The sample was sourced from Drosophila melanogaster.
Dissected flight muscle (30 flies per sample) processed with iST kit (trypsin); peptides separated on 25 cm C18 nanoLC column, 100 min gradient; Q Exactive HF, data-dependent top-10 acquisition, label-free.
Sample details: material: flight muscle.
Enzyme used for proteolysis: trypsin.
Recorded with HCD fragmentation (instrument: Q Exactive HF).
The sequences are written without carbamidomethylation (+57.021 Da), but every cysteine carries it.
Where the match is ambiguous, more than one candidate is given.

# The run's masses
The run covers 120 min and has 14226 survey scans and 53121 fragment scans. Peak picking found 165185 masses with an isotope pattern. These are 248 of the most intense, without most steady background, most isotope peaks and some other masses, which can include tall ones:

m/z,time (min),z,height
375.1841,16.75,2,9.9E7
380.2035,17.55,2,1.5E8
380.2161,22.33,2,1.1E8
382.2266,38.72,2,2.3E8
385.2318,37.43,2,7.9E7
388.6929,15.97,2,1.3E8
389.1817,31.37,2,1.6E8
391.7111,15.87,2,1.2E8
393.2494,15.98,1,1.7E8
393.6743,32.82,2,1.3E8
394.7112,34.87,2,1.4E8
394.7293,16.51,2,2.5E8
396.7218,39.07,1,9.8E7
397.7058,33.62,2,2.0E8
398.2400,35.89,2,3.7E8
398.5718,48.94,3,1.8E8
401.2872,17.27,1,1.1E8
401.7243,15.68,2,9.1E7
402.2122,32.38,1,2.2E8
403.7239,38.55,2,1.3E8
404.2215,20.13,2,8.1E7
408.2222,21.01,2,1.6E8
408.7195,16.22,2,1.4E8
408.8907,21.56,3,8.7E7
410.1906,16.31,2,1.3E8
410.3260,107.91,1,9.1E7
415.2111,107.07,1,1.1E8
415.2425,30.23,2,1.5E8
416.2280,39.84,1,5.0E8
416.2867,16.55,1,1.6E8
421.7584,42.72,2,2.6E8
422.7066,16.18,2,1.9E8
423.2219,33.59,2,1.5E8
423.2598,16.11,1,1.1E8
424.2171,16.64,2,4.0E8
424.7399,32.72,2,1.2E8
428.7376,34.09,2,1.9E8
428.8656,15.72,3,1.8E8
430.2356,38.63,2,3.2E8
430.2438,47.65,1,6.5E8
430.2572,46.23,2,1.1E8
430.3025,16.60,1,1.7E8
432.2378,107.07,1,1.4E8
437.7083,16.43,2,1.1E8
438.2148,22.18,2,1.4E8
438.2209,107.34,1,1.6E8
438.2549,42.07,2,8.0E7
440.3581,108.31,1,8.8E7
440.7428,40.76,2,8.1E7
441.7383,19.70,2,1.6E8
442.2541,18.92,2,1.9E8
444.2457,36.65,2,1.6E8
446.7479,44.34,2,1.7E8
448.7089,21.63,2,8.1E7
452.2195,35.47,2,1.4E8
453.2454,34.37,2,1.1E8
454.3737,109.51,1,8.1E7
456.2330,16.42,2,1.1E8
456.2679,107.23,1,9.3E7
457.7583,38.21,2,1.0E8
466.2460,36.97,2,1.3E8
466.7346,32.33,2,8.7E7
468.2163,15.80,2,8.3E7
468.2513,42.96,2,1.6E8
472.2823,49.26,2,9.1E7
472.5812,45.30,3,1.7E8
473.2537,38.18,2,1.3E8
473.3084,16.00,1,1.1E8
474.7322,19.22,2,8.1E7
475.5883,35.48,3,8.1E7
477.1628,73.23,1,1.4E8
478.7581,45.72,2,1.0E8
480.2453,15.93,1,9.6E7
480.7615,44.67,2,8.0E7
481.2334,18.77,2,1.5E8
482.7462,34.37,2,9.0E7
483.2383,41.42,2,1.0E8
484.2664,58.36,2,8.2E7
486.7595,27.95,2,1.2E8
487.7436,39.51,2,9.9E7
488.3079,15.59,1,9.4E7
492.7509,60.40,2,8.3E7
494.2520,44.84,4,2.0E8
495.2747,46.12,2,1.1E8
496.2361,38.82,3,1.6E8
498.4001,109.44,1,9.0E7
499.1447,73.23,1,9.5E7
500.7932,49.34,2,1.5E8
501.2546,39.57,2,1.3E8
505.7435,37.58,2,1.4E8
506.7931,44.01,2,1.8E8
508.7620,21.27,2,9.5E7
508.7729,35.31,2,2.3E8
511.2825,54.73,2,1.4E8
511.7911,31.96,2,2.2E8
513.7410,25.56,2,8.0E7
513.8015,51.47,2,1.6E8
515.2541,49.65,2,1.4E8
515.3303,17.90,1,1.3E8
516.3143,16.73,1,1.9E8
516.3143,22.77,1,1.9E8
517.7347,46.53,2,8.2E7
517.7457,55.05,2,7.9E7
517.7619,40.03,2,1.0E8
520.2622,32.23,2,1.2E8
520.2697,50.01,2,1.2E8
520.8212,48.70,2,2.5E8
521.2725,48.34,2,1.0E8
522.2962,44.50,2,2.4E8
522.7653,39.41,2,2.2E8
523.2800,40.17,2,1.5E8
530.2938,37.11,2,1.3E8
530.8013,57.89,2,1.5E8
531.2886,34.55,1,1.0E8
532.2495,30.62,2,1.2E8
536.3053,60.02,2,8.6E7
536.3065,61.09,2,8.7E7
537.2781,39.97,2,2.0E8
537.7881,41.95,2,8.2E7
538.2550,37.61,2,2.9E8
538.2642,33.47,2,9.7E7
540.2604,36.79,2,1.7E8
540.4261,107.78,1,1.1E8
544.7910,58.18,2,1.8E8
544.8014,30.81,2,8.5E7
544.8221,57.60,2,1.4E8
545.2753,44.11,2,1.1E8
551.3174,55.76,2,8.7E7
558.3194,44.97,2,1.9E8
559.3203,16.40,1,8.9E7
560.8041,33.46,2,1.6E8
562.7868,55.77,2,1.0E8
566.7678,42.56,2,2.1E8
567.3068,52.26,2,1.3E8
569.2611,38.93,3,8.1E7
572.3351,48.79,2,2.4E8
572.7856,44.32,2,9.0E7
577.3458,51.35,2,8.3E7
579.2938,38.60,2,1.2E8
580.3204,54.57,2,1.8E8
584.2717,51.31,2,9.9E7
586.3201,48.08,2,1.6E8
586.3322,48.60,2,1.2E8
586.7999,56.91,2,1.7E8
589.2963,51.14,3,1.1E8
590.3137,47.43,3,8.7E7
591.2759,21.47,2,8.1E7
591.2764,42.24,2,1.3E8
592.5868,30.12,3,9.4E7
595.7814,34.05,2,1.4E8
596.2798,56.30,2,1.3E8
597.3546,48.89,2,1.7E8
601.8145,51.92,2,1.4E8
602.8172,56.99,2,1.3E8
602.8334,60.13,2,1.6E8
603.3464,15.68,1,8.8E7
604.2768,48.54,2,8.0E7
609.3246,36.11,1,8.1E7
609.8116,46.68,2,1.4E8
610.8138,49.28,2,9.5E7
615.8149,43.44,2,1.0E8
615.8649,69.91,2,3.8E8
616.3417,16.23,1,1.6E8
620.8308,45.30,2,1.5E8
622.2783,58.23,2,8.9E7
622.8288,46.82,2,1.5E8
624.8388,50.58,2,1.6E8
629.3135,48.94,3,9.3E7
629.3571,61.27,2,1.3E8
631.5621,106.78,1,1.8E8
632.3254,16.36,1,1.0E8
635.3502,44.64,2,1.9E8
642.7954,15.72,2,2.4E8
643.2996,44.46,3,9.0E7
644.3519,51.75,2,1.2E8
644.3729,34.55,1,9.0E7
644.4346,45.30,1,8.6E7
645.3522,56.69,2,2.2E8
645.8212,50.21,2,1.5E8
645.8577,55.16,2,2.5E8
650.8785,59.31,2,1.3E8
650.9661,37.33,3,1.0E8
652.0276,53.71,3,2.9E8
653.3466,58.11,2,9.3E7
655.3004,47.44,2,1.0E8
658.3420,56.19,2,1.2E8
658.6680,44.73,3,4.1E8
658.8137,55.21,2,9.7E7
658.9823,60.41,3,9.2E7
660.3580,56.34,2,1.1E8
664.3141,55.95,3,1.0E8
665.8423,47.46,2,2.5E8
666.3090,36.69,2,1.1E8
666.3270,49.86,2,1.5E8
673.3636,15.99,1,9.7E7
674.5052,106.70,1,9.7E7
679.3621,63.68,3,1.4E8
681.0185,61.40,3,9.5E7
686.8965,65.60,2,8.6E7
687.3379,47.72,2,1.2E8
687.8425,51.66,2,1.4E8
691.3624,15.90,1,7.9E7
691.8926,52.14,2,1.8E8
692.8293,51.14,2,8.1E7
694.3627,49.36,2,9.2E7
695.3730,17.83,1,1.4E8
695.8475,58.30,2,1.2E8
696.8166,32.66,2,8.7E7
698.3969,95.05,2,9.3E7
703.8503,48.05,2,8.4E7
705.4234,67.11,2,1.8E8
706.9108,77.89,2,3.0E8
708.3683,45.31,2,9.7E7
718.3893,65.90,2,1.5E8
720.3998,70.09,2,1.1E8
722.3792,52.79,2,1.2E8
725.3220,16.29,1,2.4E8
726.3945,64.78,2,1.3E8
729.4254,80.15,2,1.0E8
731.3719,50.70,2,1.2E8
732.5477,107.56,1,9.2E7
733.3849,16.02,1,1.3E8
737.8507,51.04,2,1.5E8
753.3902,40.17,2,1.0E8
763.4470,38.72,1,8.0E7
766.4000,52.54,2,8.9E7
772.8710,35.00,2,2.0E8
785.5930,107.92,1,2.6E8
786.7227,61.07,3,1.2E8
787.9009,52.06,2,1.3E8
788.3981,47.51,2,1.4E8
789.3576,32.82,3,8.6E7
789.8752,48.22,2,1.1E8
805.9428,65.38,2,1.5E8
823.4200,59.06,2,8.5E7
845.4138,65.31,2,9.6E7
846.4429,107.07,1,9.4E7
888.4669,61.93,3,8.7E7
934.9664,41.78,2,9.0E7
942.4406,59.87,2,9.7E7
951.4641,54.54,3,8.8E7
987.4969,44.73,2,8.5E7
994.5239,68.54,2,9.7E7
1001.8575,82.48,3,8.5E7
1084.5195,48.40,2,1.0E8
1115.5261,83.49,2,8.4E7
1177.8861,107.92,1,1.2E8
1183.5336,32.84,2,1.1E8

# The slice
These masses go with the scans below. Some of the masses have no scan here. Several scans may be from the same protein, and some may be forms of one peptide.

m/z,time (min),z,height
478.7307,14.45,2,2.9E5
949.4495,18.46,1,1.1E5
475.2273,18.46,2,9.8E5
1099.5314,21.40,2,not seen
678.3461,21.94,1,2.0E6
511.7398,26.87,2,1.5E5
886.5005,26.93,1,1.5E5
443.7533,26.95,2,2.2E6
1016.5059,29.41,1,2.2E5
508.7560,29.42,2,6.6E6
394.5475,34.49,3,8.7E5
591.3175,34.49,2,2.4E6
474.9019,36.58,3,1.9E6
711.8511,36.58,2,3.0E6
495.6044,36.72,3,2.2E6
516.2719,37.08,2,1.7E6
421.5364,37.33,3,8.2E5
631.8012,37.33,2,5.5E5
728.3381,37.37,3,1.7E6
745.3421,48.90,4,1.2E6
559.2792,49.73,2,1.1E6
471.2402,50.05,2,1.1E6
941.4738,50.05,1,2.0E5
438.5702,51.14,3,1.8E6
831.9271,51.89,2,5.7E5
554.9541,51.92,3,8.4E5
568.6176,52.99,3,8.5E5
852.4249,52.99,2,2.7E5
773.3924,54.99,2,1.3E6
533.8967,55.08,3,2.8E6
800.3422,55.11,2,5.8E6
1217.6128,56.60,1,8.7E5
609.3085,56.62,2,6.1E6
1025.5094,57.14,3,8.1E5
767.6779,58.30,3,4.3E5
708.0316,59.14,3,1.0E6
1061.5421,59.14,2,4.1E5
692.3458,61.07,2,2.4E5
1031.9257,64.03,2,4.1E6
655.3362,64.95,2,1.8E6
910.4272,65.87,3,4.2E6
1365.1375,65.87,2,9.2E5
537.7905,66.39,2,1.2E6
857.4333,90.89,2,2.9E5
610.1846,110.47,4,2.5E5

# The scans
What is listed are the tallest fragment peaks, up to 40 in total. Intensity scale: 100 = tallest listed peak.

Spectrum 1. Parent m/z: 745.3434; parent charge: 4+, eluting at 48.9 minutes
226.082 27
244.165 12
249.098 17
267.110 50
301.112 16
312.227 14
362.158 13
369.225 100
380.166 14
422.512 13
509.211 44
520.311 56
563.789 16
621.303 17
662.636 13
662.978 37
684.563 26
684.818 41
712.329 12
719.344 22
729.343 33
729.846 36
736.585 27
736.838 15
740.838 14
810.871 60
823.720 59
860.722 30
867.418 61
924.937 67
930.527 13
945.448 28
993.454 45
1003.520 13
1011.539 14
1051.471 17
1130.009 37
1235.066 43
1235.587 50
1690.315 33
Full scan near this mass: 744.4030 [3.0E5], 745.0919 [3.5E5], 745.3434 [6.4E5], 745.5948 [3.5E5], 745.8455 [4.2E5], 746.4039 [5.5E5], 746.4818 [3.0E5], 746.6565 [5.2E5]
Best hit: NQHEPISADHDLYSEDRWSQAEPPR with an M+1 precursor (90%)
Source protein: RE31024p (CG3192-RB, C7LAB3)
Ions assigned: {"226.082": "b2-NH3", "249.098": "internal HE-H2O", "267.110": "internal HE", "362.158": "b3-H2O", "369.225": "y3", "380.166": "b3", "509.211": "b4", "563.789": "y9 2+", "621.303": "y10 2+", "662.636": "y16 3+", "684.563": "y23 4+", "684.818": "y23 4+ isotope", "719.344": "b6", "729.343": "y12 2+", "729.846": "y12 2+ isotope", "740.838": "p-NH3 4+", "810.871": "y13 2+", "823.720": "y21 3+", "867.418": "y14 2+", "924.937": "y15 2+", "993.454": "y16 2+", "1130.009": "y19 2+", "1235.066": "y21 2+"}

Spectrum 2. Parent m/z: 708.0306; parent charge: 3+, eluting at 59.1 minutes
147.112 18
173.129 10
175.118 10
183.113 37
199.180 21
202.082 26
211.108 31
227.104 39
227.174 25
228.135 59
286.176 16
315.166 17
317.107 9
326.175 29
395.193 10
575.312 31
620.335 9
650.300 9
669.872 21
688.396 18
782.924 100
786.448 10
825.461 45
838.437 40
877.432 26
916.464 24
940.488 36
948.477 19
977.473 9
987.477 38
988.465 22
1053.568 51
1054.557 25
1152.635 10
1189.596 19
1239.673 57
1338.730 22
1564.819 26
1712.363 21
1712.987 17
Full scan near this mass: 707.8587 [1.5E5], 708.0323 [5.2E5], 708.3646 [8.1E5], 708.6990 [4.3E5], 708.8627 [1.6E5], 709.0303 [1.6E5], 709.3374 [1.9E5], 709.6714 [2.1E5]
Best hit: INSDQPEVSVLDHITQQAK (99%)
Source protein: Acyl-coenzyme A oxidase (Dmel\CG4586, Q9W3U0)
Ions assigned: {"147.112": "y1", "202.082": "internal NS", "211.108": "b2-NH3", "227.104": "internal PE", "228.135": "b2", "286.176": "internal VSV", "315.166": "b3", "317.107": "internal NSD", "575.312": "y5", "620.335": "y11 2+", "669.872": "y12 2+", "688.396": "y6", "782.924": "y14 2+", "825.461": "y7", "838.437": "y15-NH3 2+", "940.488": "y8", "1053.568": "y9", "1152.635": "y10", "1239.673": "y11", "1338.730": "y12", "1564.819": "y14"}

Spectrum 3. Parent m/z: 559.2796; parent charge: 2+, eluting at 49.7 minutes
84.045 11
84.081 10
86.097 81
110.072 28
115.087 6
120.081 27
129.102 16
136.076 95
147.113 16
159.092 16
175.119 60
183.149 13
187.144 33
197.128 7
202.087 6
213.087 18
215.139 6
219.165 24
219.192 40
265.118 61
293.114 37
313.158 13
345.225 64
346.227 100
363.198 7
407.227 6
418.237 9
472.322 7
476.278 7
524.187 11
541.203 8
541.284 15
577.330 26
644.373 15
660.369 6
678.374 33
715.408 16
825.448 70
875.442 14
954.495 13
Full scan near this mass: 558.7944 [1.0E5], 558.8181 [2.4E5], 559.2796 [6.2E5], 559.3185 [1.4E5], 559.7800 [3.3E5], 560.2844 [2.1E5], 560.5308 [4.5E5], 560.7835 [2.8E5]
Best hit: YEFTTLSTR (99%)
Source protein: IP09348p (Dmel\CG13144, Q9VKU4)
Ions assigned: {"84.045": "Imm-E-H2O", "86.097": "Imm-L/I", "120.081": "Imm-F", "136.076": "Imm-Y", "175.119": "y1", "187.144": "internal TL-CO", "197.128": "internal TL-H2O", "215.139": "internal TL", "265.118": "a2", "293.114": "b2", "363.198": "y3", "476.278": "y4", "577.330": "y5", "660.369": "y6-H2O", "678.374": "y6", "825.448": "y7", "954.495": "y8"}

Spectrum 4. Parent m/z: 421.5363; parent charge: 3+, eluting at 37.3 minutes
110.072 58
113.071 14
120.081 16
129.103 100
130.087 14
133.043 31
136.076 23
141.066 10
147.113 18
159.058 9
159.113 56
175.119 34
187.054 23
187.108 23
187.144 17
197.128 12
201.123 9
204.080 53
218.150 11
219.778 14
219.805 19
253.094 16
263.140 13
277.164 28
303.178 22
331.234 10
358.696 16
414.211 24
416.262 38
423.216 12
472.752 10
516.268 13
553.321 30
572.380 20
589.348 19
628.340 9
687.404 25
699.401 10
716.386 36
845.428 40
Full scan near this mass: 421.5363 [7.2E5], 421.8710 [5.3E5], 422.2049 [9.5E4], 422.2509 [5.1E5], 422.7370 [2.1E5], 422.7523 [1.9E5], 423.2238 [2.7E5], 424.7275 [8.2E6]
Best hit: CASVEYHLQR (99%)
Source protein: IP09348p (Dmel\CG13144, Q9VKU4)
Ions assigned: {"110.072": "Imm-H", "133.043": "a1", "136.076": "Imm-Y", "159.113": "internal SV-CO", "175.119": "y1", "187.108": "internal SV", "204.080": "a2", "277.164": "y4 2+", "303.178": "y2", "358.696": "y5 2+", "414.211": "y6-H2O 2+", "416.262": "y3", "423.216": "y6 2+", "472.752": "y7 2+", "516.268": "y8 2+", "553.321": "y4", "716.386": "y5", "845.428": "y6"}

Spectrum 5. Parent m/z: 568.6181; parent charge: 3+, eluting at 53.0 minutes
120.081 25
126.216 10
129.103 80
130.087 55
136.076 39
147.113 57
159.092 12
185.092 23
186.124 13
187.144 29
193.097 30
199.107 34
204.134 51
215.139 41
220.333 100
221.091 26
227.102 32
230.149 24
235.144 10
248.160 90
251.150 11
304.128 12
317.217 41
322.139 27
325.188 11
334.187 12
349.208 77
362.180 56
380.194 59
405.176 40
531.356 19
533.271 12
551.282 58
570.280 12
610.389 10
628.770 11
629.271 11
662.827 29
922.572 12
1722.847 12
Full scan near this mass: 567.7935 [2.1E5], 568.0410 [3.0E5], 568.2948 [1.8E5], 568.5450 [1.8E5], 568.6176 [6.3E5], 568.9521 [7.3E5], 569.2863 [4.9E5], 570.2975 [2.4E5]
Best hit: ELHPEWDEHTILGK (90%)
Source protein: Aromatic-L-amino-acid decarboxylase (Ddc, P05031)
Ions assigned: {"129.103": "y1-H2O", "130.087": "y1-NH3", "147.113": "y1", "159.092": "Imm-W", "186.124": "y2-H2O", "204.134": "y2", "215.139": "a2", "317.217": "y3", "362.180": "b3-H2O", "380.194": "b3", "531.356": "y5", "628.770": "b10-H2O 2+", "629.271": "b10-H2O 2+ isotope", "662.827": "y11 2+"}

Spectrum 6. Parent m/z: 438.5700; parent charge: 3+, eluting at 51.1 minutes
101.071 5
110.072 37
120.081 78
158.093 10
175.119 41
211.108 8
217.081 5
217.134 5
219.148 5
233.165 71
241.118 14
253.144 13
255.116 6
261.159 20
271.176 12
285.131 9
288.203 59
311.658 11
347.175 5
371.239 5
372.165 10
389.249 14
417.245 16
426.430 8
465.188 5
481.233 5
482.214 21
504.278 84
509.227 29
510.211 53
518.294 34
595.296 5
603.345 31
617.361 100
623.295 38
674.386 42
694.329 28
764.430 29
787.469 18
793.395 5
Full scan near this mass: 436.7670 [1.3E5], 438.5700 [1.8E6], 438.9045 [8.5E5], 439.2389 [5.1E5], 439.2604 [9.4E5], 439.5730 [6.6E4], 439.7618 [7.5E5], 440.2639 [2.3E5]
Best hit: QNFHLAVSELR (99%)
Source protein: IP09348p (Dmel\CG13144, Q9VKU4)
Ions assigned: {"101.071": "a1", "110.072": "Imm-H", "120.081": "Imm-F", "158.093": "y1-NH3", "175.119": "y1", "217.081": "internal SE", "255.116": "b4-H2O 2+", "271.176": "y2-NH3", "288.203": "y2", "311.658": "b5-H2O 2+", "347.175": "b6-H2O 2+", "372.165": "b3-H2O", "417.245": "y3", "504.278": "y4", "509.227": "b4-H2O", "510.211": "b4-NH3", "603.345": "y5", "623.295": "b5-NH3", "674.386": "y6", "694.329": "b6-NH3", "787.469": "y7", "793.395": "b7-NH3"}
Probable co-eluting peptide: LFVETLR/2 at m/z 439.26, with b2 261.159, y3 389.249, y4 518.294, y5 617.361, y6 764.430

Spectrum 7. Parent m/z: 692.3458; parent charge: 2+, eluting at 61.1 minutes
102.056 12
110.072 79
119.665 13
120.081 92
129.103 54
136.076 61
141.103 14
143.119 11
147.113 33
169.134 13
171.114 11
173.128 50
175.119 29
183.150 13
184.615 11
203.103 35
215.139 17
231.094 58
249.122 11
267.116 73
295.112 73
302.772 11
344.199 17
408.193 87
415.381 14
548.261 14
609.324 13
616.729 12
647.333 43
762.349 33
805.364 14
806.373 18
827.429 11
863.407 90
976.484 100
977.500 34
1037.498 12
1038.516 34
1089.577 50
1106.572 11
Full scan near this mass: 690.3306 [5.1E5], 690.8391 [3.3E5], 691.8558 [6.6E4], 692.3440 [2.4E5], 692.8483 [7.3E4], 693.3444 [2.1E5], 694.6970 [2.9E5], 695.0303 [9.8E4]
Best hit: M[+15.9949]FLLTDVQNMR (90%)
Source protein: GEO07746p1 (Pfdn1, Q9VMH8)
Ions assigned: {"120.081": "Imm-F", "175.119": "y1", "215.139": "internal LT", "267.116": "a2", "295.112": "b2", "344.199": "b3-CH4SO", "408.193": "b3", "548.261": "y4", "647.333": "y5", "762.349": "y6", "863.407": "y7", "976.484": "y8", "1089.577": "y9"}

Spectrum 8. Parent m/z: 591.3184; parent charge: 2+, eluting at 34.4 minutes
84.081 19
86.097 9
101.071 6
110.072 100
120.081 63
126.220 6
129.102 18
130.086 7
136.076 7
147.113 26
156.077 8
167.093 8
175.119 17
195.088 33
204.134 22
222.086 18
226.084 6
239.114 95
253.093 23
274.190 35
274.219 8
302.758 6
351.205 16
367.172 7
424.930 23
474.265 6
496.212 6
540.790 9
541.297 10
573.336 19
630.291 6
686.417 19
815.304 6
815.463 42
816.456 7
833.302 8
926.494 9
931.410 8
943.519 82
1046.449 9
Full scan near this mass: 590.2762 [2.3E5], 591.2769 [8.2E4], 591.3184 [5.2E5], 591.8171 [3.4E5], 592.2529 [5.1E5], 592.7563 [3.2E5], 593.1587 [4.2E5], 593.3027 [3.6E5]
Best hit: THQEIVAEVR (99%)
Source protein: IP09348p (Dmel\CG13144, Q9VKU4)
Ions assigned: {"86.097": "Imm-L/I", "101.071": "Imm-Q", "110.072": "Imm-H", "175.119": "y1", "239.114": "b2", "274.190": "y2", "367.172": "b3", "474.265": "y4", "496.212": "b4", "540.790": "y9 2+", "573.336": "y5", "686.417": "y6", "815.463": "y7", "926.494": "y8-NH3", "943.519": "y8"}

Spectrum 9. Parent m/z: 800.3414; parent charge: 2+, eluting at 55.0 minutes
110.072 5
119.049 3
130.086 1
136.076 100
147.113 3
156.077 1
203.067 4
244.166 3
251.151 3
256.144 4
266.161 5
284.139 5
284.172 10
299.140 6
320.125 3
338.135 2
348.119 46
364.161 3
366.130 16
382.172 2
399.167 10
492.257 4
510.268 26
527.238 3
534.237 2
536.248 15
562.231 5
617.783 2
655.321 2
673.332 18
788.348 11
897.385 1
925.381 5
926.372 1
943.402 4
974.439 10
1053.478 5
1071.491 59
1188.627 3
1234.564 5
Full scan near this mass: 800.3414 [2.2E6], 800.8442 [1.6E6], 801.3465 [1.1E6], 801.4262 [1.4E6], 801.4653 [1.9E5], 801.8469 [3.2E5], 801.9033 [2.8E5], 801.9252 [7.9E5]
Best hit: DSYYPWDYPEHK (99%)
Source protein: RE31024p (CG3192-RB, C7LAB3)
Ions assigned: {"110.072": "Imm-H", "130.086": "y1-NH3", "136.076": "Imm-Y", "147.113": "y1", "203.067": "b2", "256.144": "internal PW-CO", "266.161": "y2-H2O", "284.139": "internal PW", "284.172": "y2", "338.135": "a3", "348.119": "b3-H2O", "364.161": "internal PEH", "366.130": "b3", "399.167": "internal PWD", "492.257": "y4-H2O", "510.268": "y4", "527.238": "y8-H2O 2+", "536.248": "y8 2+", "562.231": "internal YPWD", "617.783": "y9 2+", "655.321": "y5-H2O", "673.332": "y5", "974.439": "y7", "1053.478": "y8-H2O", "1071.491": "y8", "1234.564": "y9"}

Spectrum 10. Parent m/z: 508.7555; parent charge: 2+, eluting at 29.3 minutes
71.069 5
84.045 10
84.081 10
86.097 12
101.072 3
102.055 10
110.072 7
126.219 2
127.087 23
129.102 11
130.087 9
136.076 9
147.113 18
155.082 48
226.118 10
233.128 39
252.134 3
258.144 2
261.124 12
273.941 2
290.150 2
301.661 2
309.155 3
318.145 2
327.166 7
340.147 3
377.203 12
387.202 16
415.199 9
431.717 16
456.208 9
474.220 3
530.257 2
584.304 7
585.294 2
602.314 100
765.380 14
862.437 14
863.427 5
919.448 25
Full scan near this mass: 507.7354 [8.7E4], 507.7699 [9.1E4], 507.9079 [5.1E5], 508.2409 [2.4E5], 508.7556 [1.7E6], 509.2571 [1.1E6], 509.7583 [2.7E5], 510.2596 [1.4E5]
Best hit: PGPYPQTEK (99%)
Source protein: RE31024p (CG3192-RB, C7LAB3)
Ions assigned: {"84.045": "Imm-E-H2O", "84.081": "Imm-K-NH3", "101.072": "Imm-Q", "102.055": "Imm-E", "127.087": "a2", "129.102": "y1-H2O", "130.087": "y1-NH3", "136.076": "Imm-Y", "147.113": "y1", "155.082": "b2", "226.118": "internal PQ", "233.128": "internal PY-CO", "252.134": "b3", "258.144": "y2-H2O", "261.124": "internal PY", "301.661": "y5 2+", "309.155": "internal PQT-H2O", "318.145": "internal GPY", "327.166": "internal PQT", "377.203": "y3", "387.202": "a4", "415.199": "b4", "431.717": "y7 2+", "456.208": "internal PQTE", "584.304": "y5-H2O", "585.294": "y5-NH3", "602.314": "y5", "765.380": "y6", "862.437": "y7", "919.448": "y8"}

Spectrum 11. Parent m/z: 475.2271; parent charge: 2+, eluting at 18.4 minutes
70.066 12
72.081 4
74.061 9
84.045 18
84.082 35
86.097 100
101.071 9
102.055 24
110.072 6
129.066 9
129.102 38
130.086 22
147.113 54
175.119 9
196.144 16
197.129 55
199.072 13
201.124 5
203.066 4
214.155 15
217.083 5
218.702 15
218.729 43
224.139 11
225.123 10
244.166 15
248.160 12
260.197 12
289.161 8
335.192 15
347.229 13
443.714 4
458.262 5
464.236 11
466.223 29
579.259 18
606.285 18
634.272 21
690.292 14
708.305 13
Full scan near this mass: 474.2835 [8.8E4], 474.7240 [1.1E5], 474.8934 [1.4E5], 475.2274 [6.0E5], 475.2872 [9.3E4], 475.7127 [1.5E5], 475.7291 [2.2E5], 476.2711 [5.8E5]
Best hit: QLEDESTK (99%)
Source protein: Acyl-coenzyme A oxidase (Dmel\CG4586, Q9W3U0)
Ions assigned: {"74.061": "Imm-T", "84.045": "Imm-E-H2O", "84.082": "Imm-K-NH3", "86.097": "Imm-L/I", "101.071": "a1", "102.055": "Imm-E", "129.102": "y1-H2O", "130.086": "y1-NH3", "147.113": "y1", "199.072": "internal ES-H2O", "214.155": "a2", "217.083": "internal ES", "224.139": "b2-H2O", "225.123": "b2-NH3", "248.160": "y2", "335.192": "y3", "464.236": "y4", "466.223": "p-H2O 2+", "579.259": "y5", "690.292": "y6-H2O", "708.305": "y6"}

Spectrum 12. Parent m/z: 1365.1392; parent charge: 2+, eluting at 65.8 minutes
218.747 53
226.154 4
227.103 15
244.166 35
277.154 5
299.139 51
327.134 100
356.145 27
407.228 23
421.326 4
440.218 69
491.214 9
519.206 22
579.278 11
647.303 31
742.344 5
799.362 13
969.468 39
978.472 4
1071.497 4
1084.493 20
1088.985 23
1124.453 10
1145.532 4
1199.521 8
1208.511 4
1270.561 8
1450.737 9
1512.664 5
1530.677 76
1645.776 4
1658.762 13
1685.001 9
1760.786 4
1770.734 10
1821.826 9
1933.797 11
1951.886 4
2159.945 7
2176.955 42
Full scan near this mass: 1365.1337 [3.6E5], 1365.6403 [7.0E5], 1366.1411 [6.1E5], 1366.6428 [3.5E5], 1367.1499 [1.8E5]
Best hit: YYLLPEEYKPYADDGLGYGDYPK (99%)
Source protein: RE31024p (CG3192-RB, C7LAB3)
Ions assigned: {"226.154": "y2-H2O", "227.103": "internal PE", "244.166": "y2", "277.154": "internal YL", "299.139": "a2", "327.134": "b2", "356.145": "internal PEE", "407.228": "y3", "440.218": "b3", "519.206": "internal PEEY", "579.278": "y5", "647.303": "internal PEEYK", "742.344": "y6", "799.362": "y7", "969.468": "y9", "1071.497": "b8", "1084.493": "y10", "1088.985": "y19 2+", "1145.532": "y20 2+", "1199.521": "y11", "1270.561": "y12", "1512.664": "y14-H2O", "1530.677": "y14", "1645.776": "b13", "1658.762": "y15", "1760.786": "b14", "1821.826": "y16", "2159.945": "y19-NH3", "2176.955": "y19"}

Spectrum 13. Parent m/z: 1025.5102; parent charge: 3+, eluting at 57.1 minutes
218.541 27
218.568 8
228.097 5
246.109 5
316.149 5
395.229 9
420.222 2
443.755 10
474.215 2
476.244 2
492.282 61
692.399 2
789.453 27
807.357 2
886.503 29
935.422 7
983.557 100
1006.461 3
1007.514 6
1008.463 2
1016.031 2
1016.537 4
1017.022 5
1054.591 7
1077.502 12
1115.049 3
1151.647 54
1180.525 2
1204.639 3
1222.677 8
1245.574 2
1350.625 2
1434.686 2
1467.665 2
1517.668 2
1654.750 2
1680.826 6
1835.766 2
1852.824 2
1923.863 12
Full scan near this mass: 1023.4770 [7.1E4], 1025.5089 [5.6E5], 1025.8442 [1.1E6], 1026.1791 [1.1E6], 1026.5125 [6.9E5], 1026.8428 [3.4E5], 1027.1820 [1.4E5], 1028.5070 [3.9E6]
Best hit: SASLDTNGTPIAHTDGDQAAPAPPPPSIFTK (90%)
Source protein: IP09348p (Dmel\CG13144, Q9VKU4)
Ions assigned: {"228.097": "b3-H2O", "246.109": "b3", "316.149": "internal SLD", "395.229": "y3", "443.755": "y8 2+", "474.215": "b5", "492.282": "y9 2+", "692.399": "y6", "789.453": "y7", "886.503": "y8", "983.557": "y9", "1054.591": "y10", "1151.647": "y11", "1222.677": "y12", "1852.824": "b19", "1923.863": "b20"}

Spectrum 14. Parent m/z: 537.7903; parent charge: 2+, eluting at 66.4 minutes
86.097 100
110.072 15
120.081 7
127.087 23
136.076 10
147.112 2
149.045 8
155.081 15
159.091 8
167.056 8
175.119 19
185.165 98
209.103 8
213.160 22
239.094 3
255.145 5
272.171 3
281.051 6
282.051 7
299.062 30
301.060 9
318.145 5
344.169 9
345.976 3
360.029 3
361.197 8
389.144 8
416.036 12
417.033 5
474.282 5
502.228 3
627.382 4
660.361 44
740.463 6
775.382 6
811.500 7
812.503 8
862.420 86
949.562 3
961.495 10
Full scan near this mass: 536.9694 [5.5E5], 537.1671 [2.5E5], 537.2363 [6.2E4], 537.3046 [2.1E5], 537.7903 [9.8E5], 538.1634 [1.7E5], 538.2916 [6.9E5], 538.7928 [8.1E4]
Best hit: LVSDWLWR (99%)
Source protein: Acyl-coenzyme A oxidase (Dmel\CG4586, Q9W3U0)
Ions assigned: {"86.097": "Imm-L/I", "159.091": "Imm-W", "175.119": "y1", "185.165": "a2", "213.160": "b2", "344.169": "y2-NH3", "361.197": "y2", "389.144": "internal SDW", "474.282": "y3", "502.228": "internal SDWL", "660.361": "y4", "775.382": "y5", "862.420": "y6", "961.495": "y7"}

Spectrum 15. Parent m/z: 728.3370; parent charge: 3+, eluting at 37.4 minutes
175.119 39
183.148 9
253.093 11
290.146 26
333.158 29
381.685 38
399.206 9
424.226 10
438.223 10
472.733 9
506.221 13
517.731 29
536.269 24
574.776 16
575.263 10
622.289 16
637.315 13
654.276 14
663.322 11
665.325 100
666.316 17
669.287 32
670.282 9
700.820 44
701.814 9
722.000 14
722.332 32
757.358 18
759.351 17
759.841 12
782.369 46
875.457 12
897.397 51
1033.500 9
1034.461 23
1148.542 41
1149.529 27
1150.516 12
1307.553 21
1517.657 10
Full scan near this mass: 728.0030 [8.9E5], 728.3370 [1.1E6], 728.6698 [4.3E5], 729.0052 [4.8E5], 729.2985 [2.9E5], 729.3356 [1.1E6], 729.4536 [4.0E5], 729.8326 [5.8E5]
Best hit: RNQHEPISADHDLYSEDR with an M+1 precursor (99%)
Source protein: RE31024p (CG3192-RB, C7LAB3)
Ions assigned: {"175.119": "y1", "253.093": "internal DH", "290.146": "y2", "333.158": "b5 2+", "381.685": "b6 2+", "399.206": "b3", "438.223": "b7 2+", "472.733": "b8-H2O 2+", "506.221": "y4", "517.731": "y8 2+", "536.269": "b4", "574.776": "b10 2+", "654.276": "y11 2+", "669.287": "y5", "700.820": "b12 2+", "701.814": "y12-H2O 2+", "722.000": "p-H2O 3+", "722.332": "p-NH3 3+", "757.358": "b13 2+", "759.351": "y13 2+", "782.369": "y6", "875.457": "b7", "897.397": "y7", "1034.461": "y8", "1148.542": "b10", "1307.553": "y11"}

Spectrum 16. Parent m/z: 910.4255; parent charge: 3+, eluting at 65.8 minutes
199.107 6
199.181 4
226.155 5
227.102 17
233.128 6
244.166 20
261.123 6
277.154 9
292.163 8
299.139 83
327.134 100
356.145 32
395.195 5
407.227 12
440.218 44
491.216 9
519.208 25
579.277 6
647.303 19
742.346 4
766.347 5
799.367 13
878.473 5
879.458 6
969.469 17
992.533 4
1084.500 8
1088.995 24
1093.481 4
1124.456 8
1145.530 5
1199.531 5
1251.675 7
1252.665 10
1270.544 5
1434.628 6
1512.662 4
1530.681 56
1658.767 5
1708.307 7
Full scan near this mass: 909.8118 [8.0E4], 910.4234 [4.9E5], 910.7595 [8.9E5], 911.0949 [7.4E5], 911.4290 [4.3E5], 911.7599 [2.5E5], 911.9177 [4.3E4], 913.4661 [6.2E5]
The same neutral mass as scan 12, in a different charge state and at about the same time. The peaks in common include scan 12's y9, y10, y11, y12, y14, y15, y19 2+ and y20 2+.
Best hit: YYLLPEEYKPYADDGLGYGDYPK (99%)
Source protein: RE31024p (CG3192-RB, C7LAB3)
Ions assigned: {"199.107": "internal PE-CO", "226.155": "y2-H2O", "227.102": "internal PE", "233.128": "internal PY-CO", "244.166": "y2", "261.123": "internal PY", "277.154": "internal YL", "292.163": "internal YK", "299.139": "a2", "327.134": "b2", "356.145": "internal PEE", "407.227": "y3", "440.218": "b3", "519.208": "internal PEEY", "579.277": "y5", "647.303": "internal PEEYK", "742.346": "y6", "799.367": "y7", "969.469": "y9", "1084.500": "y10", "1088.995": "y19 2+", "1145.530": "y20 2+", "1199.531": "y11", "1270.544": "y12", "1512.662": "y14-H2O", "1530.681": "y14", "1658.767": "y15"}

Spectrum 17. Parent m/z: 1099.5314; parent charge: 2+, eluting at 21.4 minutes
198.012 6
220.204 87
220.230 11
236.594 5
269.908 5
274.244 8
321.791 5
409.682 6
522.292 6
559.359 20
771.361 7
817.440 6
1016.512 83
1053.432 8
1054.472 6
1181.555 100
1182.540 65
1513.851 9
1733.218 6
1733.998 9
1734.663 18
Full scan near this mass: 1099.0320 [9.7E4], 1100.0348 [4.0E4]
Best hit: SMAGWNKDYKPGPYPQTEK with an M+1 precursor (55%)
Source protein: RE31024p (CG3192-RB, C7LAB3), if the peptide is right
Ions assigned: {"1016.512": "y9", "1053.432": "b9", "1181.555": "b10"}

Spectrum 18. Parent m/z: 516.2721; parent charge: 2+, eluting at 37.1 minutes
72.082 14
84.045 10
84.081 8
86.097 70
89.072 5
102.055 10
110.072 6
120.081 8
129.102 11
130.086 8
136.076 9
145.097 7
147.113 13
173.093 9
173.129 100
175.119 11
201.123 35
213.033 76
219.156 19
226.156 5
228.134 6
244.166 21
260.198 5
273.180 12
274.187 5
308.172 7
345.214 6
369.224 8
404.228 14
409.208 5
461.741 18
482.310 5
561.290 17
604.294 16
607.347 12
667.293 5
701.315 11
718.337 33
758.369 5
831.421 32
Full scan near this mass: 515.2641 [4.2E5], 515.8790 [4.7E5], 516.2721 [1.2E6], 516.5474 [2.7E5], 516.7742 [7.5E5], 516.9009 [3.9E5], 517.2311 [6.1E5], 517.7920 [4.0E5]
Best hit: SIINGSDTPK (99%)
Source protein: IP09348p (Dmel\CG13144, Q9VKU4)
Ions assigned: {"84.081": "Imm-K-NH3", "86.097": "Imm-L/I", "129.102": "y1-H2O", "130.086": "y1-NH3", "147.113": "y1", "173.129": "a2", "201.123": "b2", "226.156": "y2-H2O", "228.134": "internal IN", "244.166": "y2", "345.214": "y3", "604.294": "y6", "701.315": "y7-NH3", "718.337": "y7", "831.421": "y8"}

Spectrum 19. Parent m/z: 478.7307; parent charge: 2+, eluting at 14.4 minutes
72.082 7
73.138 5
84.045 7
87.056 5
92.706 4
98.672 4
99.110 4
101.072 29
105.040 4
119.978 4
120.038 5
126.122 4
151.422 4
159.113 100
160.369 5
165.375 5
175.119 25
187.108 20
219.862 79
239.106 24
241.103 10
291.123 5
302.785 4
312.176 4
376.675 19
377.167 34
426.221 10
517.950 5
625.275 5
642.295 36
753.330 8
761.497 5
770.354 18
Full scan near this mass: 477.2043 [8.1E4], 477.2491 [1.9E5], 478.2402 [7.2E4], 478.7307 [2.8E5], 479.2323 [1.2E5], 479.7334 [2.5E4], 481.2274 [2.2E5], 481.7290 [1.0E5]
Best hit: SVQSENHR (99%)
Source protein: Aromatic-L-amino-acid decarboxylase (Ddc, P05031)
Ions assigned: {"72.082": "Imm-V", "84.045": "Imm-E-H2O", "87.056": "Imm-N", "101.072": "Imm-Q", "159.113": "a2", "175.119": "y1", "187.108": "b2", "312.176": "y2", "376.675": "y6-H2O 2+", "377.167": "y6-NH3 2+", "426.221": "y3", "625.275": "y5-NH3", "642.295": "y5", "753.330": "y6-NH3", "770.354": "y6"}

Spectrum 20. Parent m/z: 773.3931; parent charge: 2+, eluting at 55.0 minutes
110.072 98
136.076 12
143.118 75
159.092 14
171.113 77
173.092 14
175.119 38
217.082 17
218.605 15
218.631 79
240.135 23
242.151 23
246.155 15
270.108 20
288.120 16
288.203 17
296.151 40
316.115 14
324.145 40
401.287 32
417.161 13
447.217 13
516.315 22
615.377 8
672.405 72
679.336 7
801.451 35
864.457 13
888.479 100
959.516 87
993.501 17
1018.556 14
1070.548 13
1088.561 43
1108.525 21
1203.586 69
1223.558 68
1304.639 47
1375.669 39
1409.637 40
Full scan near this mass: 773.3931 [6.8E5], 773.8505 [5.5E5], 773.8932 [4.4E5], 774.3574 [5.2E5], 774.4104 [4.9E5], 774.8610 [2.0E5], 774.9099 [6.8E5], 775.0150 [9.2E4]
Best hit: AVATDEASEGVDLLR (99%)
Source protein: Acyl-coenzyme A oxidase (Dmel\CG4586, Q9W3U0)
Ions assigned: {"143.118": "a2", "171.113": "b2", "173.092": "internal AT", "175.119": "y1", "217.082": "internal TD", "242.151": "b3", "270.108": "internal ATD-H2O", "288.120": "internal ATD", "288.203": "y2", "316.115": "internal DEA", "401.287": "y3", "417.161": "internal ATDE", "516.315": "y4", "615.377": "y5", "672.405": "y6", "679.336": "y13-H2O 2+", "801.451": "y7", "888.479": "y8", "959.516": "y9", "1070.548": "y10-H2O", "1088.561": "y10", "1203.586": "y11", "1304.639": "y12", "1375.669": "y13"}

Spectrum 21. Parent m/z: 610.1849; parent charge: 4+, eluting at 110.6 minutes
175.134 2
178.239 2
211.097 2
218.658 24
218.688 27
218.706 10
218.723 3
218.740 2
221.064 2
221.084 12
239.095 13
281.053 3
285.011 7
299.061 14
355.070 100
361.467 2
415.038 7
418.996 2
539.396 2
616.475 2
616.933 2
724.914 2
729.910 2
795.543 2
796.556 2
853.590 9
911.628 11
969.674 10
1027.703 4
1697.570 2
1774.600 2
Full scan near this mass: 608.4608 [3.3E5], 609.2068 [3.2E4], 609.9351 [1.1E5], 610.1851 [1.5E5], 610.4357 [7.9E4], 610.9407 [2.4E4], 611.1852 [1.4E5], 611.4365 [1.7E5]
Best hit: unknown

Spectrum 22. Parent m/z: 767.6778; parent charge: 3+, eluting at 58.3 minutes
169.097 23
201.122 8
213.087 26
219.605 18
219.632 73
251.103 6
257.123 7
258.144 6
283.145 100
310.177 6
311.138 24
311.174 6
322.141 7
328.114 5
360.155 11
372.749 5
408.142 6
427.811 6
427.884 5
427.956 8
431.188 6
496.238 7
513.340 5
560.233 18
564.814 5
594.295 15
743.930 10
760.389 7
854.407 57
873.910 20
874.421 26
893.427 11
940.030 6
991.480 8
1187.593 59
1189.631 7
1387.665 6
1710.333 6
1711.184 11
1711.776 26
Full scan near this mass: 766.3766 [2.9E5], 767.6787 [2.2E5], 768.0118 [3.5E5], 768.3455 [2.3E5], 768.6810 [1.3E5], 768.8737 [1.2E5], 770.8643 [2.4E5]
Best hit: FYEDPDFAEPVHPSCLSYK (90%)
Source protein: Acyl-coenzyme A oxidase (Dmel\CG4586, Q9W3U0)
Ions assigned: {"201.122": "internal LS", "213.087": "internal DP", "251.103": "internal SY", "283.145": "a2", "310.177": "y2", "311.138": "b2", "328.114": "internal DPD", "360.155": "internal PDF", "408.142": "internal YED", "496.238": "y8 2+", "560.233": "internal PDFAE", "594.295": "y10 2+", "854.407": "y7", "873.910": "y15 2+", "991.480": "y8", "1187.593": "y10", "1387.665": "y12"}

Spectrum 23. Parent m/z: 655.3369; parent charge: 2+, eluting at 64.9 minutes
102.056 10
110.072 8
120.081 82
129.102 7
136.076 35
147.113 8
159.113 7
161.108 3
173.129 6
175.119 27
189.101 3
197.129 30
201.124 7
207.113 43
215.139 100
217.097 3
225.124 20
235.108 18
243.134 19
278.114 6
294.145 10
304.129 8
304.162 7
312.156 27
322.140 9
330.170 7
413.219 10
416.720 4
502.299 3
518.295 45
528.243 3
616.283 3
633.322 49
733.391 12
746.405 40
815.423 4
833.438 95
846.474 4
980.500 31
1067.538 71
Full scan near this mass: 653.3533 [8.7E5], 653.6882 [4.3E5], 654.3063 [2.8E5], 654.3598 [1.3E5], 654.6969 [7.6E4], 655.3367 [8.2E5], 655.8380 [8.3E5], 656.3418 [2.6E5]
Best hit: ELSFSLDTLER (99%)
Source protein: IP09348p (Dmel\CG13144, Q9VKU4)
Ions assigned: {"102.056": "a1", "120.081": "Imm-F", "173.129": "internal LS-CO", "175.119": "y1", "201.124": "internal LS", "207.113": "internal SF-CO", "215.139": "a2", "217.097": "internal SF-H2O", "225.124": "b2-H2O", "235.108": "internal SF", "243.134": "b2", "304.129": "internal SFS-H2O", "304.162": "y2", "312.156": "b3-H2O", "322.140": "internal SFS", "330.170": "b3", "518.295": "y4", "633.322": "y5", "746.405": "y6", "815.423": "y7-H2O", "833.438": "y7", "980.500": "y8", "1067.538": "y9"}

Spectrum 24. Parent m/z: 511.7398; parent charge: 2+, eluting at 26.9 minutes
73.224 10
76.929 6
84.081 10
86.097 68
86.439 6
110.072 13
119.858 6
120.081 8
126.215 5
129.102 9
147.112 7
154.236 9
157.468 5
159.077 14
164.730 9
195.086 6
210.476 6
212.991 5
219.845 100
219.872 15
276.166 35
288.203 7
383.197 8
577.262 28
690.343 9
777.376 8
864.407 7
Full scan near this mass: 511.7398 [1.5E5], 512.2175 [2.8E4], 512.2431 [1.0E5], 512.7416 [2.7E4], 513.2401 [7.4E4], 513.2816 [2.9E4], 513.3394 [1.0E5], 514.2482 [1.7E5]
Best hit: GTSSLADDTR (99%)
Source protein: GEO07746p1 (Pfdn1, Q9VMH8)
Ions assigned: {"86.097": "Imm-L/I", "159.077": "b2", "276.166": "y2", "577.262": "y5", "690.343": "y6", "777.376": "y7", "864.407": "y8"}

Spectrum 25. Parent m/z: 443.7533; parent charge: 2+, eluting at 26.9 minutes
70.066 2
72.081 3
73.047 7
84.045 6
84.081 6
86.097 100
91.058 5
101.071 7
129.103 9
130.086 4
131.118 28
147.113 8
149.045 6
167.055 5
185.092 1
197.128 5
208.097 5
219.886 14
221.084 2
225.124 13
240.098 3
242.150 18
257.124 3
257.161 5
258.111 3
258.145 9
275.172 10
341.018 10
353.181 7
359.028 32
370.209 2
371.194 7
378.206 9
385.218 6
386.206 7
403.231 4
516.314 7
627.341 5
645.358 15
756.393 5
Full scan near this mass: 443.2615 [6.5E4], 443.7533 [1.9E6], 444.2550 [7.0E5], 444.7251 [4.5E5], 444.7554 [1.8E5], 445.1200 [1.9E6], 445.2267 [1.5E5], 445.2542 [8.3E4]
Best hit: LQELQQK (99%)
Source protein: IP09348p (Dmel\CG13144, Q9VKU4)
Ions assigned: {"84.045": "Imm-E-H2O", "84.081": "Imm-K-NH3", "86.097": "Imm-L/I", "101.071": "Imm-Q", "129.103": "y1-H2O", "130.086": "y1-NH3", "147.113": "y1", "225.124": "b2-NH3", "240.098": "internal QE-H2O", "242.150": "b2", "257.124": "internal QQ", "257.161": "y2-H2O", "258.111": "internal QE", "258.145": "y2-NH3", "275.172": "y2", "353.181": "b3-H2O", "370.209": "internal LQQ", "371.194": "b3", "378.206": "y6-H2O 2+", "385.218": "y3-H2O", "386.206": "y3-NH3", "403.231": "y3", "516.314": "y4", "645.358": "y5", "756.393": "y6-NH3"}

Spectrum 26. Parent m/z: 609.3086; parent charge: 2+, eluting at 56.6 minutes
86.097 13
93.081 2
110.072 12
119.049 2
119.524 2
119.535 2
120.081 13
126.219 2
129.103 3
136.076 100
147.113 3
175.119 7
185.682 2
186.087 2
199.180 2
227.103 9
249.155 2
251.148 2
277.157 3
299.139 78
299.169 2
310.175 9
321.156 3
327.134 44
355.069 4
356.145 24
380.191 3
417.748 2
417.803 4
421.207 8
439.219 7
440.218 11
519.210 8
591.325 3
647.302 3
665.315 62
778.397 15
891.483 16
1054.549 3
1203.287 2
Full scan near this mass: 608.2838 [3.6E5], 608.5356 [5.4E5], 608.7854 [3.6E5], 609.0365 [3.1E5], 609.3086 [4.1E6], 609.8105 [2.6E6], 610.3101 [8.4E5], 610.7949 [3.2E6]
Relative to scan 16, the neutral mass is about 1511.65 Da lighter. Recurring here: scan 16's b2 and b3. Moved by the same mass: scan 16's y15 to 147.113 (y1 here).
Best hit: YYLLPEEYK (99%)
Source protein: RE31024p (CG3192-RB, C7LAB3)
Ions assigned: {"86.097": "Imm-L/I", "129.103": "y1-H2O", "136.076": "Imm-Y", "147.113": "y1", "227.103": "internal PE", "277.157": "internal YL", "299.139": "a2", "310.175": "y2", "327.134": "b2", "356.145": "internal PEE", "421.207": "y3-H2O", "439.219": "y3", "440.218": "b3", "519.210": "internal PEEY", "647.302": "y5-H2O", "665.315": "y5", "778.397": "y6", "891.483": "y7", "1054.549": "y8"}

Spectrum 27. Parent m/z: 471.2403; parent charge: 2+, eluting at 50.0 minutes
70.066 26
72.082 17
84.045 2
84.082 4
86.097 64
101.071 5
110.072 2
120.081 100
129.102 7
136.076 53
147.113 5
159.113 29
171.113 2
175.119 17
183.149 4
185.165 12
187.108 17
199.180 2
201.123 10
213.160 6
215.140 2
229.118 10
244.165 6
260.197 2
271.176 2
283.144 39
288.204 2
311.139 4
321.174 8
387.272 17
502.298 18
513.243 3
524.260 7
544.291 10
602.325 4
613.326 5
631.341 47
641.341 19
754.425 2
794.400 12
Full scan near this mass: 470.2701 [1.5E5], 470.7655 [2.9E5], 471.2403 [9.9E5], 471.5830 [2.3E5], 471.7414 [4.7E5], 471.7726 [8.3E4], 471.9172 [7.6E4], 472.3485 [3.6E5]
Best hit: FYEDVLR (99%)
Source protein: Acyl-coenzyme A oxidase (Dmel\CG4586, Q9W3U0)
Ions assigned: {"72.082": "Imm-V", "84.045": "Imm-E-H2O", "86.097": "Imm-L/I", "120.081": "Imm-F", "136.076": "Imm-Y", "175.119": "y1", "185.165": "internal VL-CO", "213.160": "internal VL", "271.176": "y2-NH3", "283.144": "a2", "288.204": "y2", "311.139": "b2", "387.272": "y3", "502.298": "y4", "613.326": "y5-H2O", "631.341": "y5", "794.400": "y6"}

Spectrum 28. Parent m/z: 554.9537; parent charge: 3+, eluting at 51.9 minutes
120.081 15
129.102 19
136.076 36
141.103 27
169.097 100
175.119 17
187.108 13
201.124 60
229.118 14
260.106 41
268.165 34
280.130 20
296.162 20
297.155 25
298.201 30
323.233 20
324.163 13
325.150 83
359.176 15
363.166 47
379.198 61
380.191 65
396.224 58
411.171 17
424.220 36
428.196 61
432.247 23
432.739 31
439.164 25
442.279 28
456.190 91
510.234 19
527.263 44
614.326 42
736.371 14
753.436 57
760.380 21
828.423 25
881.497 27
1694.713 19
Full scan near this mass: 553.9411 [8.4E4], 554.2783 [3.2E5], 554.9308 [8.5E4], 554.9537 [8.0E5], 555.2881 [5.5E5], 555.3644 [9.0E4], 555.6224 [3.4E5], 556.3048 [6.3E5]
Best hit: THEPLTGVDVGDIGPR (90%)
Source protein: Acyl-coenzyme A oxidase (Dmel\CG4586, Q9W3U0)
Ions assigned: {"175.119": "y1", "442.279": "y4", "614.326": "y6", "736.371": "b7", "828.423": "y8"}

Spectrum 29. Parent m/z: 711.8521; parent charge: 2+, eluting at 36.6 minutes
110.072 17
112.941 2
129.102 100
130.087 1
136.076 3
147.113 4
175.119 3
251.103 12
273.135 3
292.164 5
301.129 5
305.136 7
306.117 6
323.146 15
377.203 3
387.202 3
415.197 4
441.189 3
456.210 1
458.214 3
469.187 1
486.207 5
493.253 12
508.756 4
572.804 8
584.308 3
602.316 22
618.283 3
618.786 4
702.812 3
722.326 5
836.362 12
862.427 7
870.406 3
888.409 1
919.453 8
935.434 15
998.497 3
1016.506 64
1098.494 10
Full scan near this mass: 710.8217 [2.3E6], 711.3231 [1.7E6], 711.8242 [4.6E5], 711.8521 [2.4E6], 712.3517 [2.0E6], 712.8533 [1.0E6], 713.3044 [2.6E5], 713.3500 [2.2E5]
Compared with scan 10, the neutral mass is about 406.19 Da heavier. The peaks in common include that scan's y1, y3, y5, y7 and y8.
Best hit: DYKPGPYPQTEK (99%)
Source protein: RE31024p (CG3192-RB, C7LAB3)
Ions assigned: {"129.102": "y1-H2O", "130.087": "y1-NH3", "136.076": "Imm-Y", "147.113": "y1", "251.103": "a2", "377.203": "y3", "415.197": "internal PGPY", "456.210": "internal PQTE", "508.756": "y9 2+", "572.804": "y10 2+", "584.308": "y5-H2O", "602.316": "y5", "862.427": "y7", "919.453": "y8", "998.497": "y9-H2O", "1016.506": "y9"}
Probable co-eluting peptide: ANHYVNGGDFGNR/2 at m/z 710.82, with y1 175.119, b3 323.146, b4 486.207, y4 493.253, y7 722.326, y8 836.362, y9 935.434, y10 1098.494

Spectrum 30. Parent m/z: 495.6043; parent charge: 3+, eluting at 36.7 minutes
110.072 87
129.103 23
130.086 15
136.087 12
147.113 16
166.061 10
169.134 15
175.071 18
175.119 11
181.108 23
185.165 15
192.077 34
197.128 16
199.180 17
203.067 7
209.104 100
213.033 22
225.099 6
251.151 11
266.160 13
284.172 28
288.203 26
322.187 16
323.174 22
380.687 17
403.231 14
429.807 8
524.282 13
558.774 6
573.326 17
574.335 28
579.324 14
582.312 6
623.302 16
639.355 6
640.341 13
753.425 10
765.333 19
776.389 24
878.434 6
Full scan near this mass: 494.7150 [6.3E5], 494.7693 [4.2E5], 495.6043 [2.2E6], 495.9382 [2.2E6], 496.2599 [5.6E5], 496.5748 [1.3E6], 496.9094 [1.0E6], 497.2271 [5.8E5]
Best hit: AHISVSHIQIDHK (99%)
Source protein: Ragulator complex protein LAMTOR1 (Lamtor1, Q9VW73)
Ions assigned: {"110.072": "Imm-H", "129.103": "y1-H2O", "130.086": "y1-NH3", "147.113": "y1", "181.108": "a2", "209.104": "b2", "225.099": "internal SH", "251.151": "internal HI", "266.160": "y2-H2O", "284.172": "y2", "322.187": "b3", "582.312": "y10 2+", "640.341": "y5", "753.425": "y6"}

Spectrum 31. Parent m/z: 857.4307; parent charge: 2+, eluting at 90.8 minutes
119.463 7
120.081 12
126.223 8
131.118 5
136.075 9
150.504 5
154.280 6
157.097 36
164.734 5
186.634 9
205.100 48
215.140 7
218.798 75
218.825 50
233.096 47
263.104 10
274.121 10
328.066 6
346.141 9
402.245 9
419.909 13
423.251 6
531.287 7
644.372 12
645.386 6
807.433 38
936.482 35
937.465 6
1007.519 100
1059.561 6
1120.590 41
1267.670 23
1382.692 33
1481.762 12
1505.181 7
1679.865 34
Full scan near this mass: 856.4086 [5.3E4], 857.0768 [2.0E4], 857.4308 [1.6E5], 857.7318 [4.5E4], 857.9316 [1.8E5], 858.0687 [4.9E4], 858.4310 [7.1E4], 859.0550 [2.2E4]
Best hit: TMVDFIAEYLENIR (99%)
Source protein: Aromatic-L-amino-acid decarboxylase (Ddc, P05031)
Ions assigned: {"120.081": "Imm-F", "136.075": "Imm-Y", "205.100": "a2", "233.096": "b2", "263.104": "internal DF", "346.141": "internal MVD", "402.245": "y3", "531.287": "y4", "644.372": "y5", "807.433": "y6", "936.482": "y7", "1007.519": "y8", "1120.590": "y9", "1267.670": "y10", "1382.692": "y11", "1481.762": "y12"}

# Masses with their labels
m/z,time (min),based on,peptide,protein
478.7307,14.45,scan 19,SVQSENHR,Ddc
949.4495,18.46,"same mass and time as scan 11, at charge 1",QLEDESTK,Acyl-coenzyme A oxidase (Q9W3U0)
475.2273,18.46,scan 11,QLEDESTK,Acyl-coenzyme A oxidase (Q9W3U0)
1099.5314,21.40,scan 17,SMAGWNKDYKPGPYPQTEK with an M+1 precursor (uncertain),"RE31024p (C7LAB3), if the peptide is right"
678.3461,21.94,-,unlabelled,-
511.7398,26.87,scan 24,GTSSLADDTR,Pfdn1
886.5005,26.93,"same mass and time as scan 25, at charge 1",LQELQQK,IP09348p (Q9VKU4)
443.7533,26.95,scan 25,LQELQQK,IP09348p (Q9VKU4)
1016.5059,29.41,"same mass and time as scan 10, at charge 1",PGPYPQTEK,RE31024p (C7LAB3)
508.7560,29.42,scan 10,PGPYPQTEK,RE31024p (C7LAB3)
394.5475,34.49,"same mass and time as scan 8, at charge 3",THQEIVAEVR,IP09348p (Q9VKU4)
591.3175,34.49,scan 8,THQEIVAEVR,IP09348p (Q9VKU4)
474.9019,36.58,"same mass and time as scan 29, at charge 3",DYKPGPYPQTEK,RE31024p (C7LAB3)
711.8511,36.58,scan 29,DYKPGPYPQTEK,RE31024p (C7LAB3)
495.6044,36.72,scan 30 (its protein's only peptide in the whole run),AHISVSHIQIDHK,Lamtor1 (rests on one peptide)
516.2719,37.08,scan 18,SIINGSDTPK,IP09348p (Q9VKU4)
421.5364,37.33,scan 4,CASVEYHLQR,IP09348p (Q9VKU4)
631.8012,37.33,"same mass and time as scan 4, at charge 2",CASVEYHLQR,IP09348p (Q9VKU4)
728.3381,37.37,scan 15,RNQHEPISADHDLYSEDR with an M+1 precursor,RE31024p (C7LAB3)
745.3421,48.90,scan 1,NQHEPISADHDLYSEDRWSQAEPPR with an M+1 precursor,RE31024p (C7LAB3)
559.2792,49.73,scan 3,YEFTTLSTR,IP09348p (Q9VKU4)
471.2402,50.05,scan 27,FYEDVLR,Acyl-coenzyme A oxidase (Q9W3U0)
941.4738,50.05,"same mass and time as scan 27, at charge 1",FYEDVLR,Acyl-coenzyme A oxidase (Q9W3U0)
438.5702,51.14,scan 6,QNFHLAVSELR,IP09348p (Q9VKU4)
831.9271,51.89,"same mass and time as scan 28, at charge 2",THEPLTGVDVGDIGPR,Acyl-coenzyme A oxidase (Q9W3U0)
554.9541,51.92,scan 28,THEPLTGVDVGDIGPR,Acyl-coenzyme A oxidase (Q9W3U0)
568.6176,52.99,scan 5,ELHPEWDEHTILGK,Ddc
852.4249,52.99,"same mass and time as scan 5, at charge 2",ELHPEWDEHTILGK,Ddc
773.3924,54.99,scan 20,AVATDEASEGVDLLR,Acyl-coenzyme A oxidase (Q9W3U0)
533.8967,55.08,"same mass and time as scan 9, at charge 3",DSYYPWDYPEHK,RE31024p (C7LAB3)
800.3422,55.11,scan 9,DSYYPWDYPEHK,RE31024p (C7LAB3)
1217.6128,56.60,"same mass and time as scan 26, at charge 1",YYLLPEEYK,RE31024p (C7LAB3)
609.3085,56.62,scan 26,YYLLPEEYK,RE31024p (C7LAB3)
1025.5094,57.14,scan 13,SASLDTNGTPIAHTDGDQAAPAPPPPSIFTK,IP09348p (Q9VKU4)
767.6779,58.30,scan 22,FYEDPDFAEPVHPSCLSYK,Acyl-coenzyme A oxidase (Q9W3U0)
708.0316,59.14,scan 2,INSDQPEVSVLDHITQQAK,Acyl-coenzyme A oxidase (Q9W3U0)
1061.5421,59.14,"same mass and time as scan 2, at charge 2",INSDQPEVSVLDHITQQAK,Acyl-coenzyme A oxidase (Q9W3U0)
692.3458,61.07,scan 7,M[+15.9949]FLLTDVQNMR,Pfdn1
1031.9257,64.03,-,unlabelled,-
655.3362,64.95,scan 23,ELSFSLDTLER,IP09348p (Q9VKU4)
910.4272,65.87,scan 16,YYLLPEEYKPYADDGLGYGDYPK,RE31024p (C7LAB3)
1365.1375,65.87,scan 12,YYLLPEEYKPYADDGLGYGDYPK,RE31024p (C7LAB3)
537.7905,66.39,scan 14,LVSDWLWR,Acyl-coenzyme A oxidase (Q9W3U0)
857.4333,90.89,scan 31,TMVDFIAEYLENIR,Ddc
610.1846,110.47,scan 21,unlabelled,-

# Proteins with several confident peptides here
- Scans 1, 9, 10, 12, 15, 16, 26 and 29: 7 peptides of RE31024p (CG3192-RB, C7LAB3). These scans cover residues 54-65, 74-96 and 107-144 of its 194 residues. Scan 17 may belong here too.
- Scans 2, 11, 14, 20, 22, 27 and 28: 7 peptides of Acyl-coenzyme A oxidase (Dmel\CG4586, Q9W3U0). These scans cover residues 42-60, 232-247, 330-348, 361-383 and 400-414 of its 677 residues.
- Scans 3, 4, 6, 8, 13, 18, 23 and 25: 8 peptides of IP09348p (Dmel\CG13144, Q9VKU4). These scans cover residues 8-18, 26-56, 66-72, 96-105, 166-174, 178-187, 219-228 and 250-260 of its 291 residues.
- Scans 5, 19 and 31: 3 peptides of Aromatic-L-amino-acid decarboxylase (Ddc, P05031). These scans cover residues 47-60, 204-217 and 243-250 of its 510 residues.
- Scans 7 and 24: 2 peptides of GEO07746p1 (Pfdn1, Q9VMH8). These scans cover residues 49-58 and 66-76 of its 126 residues.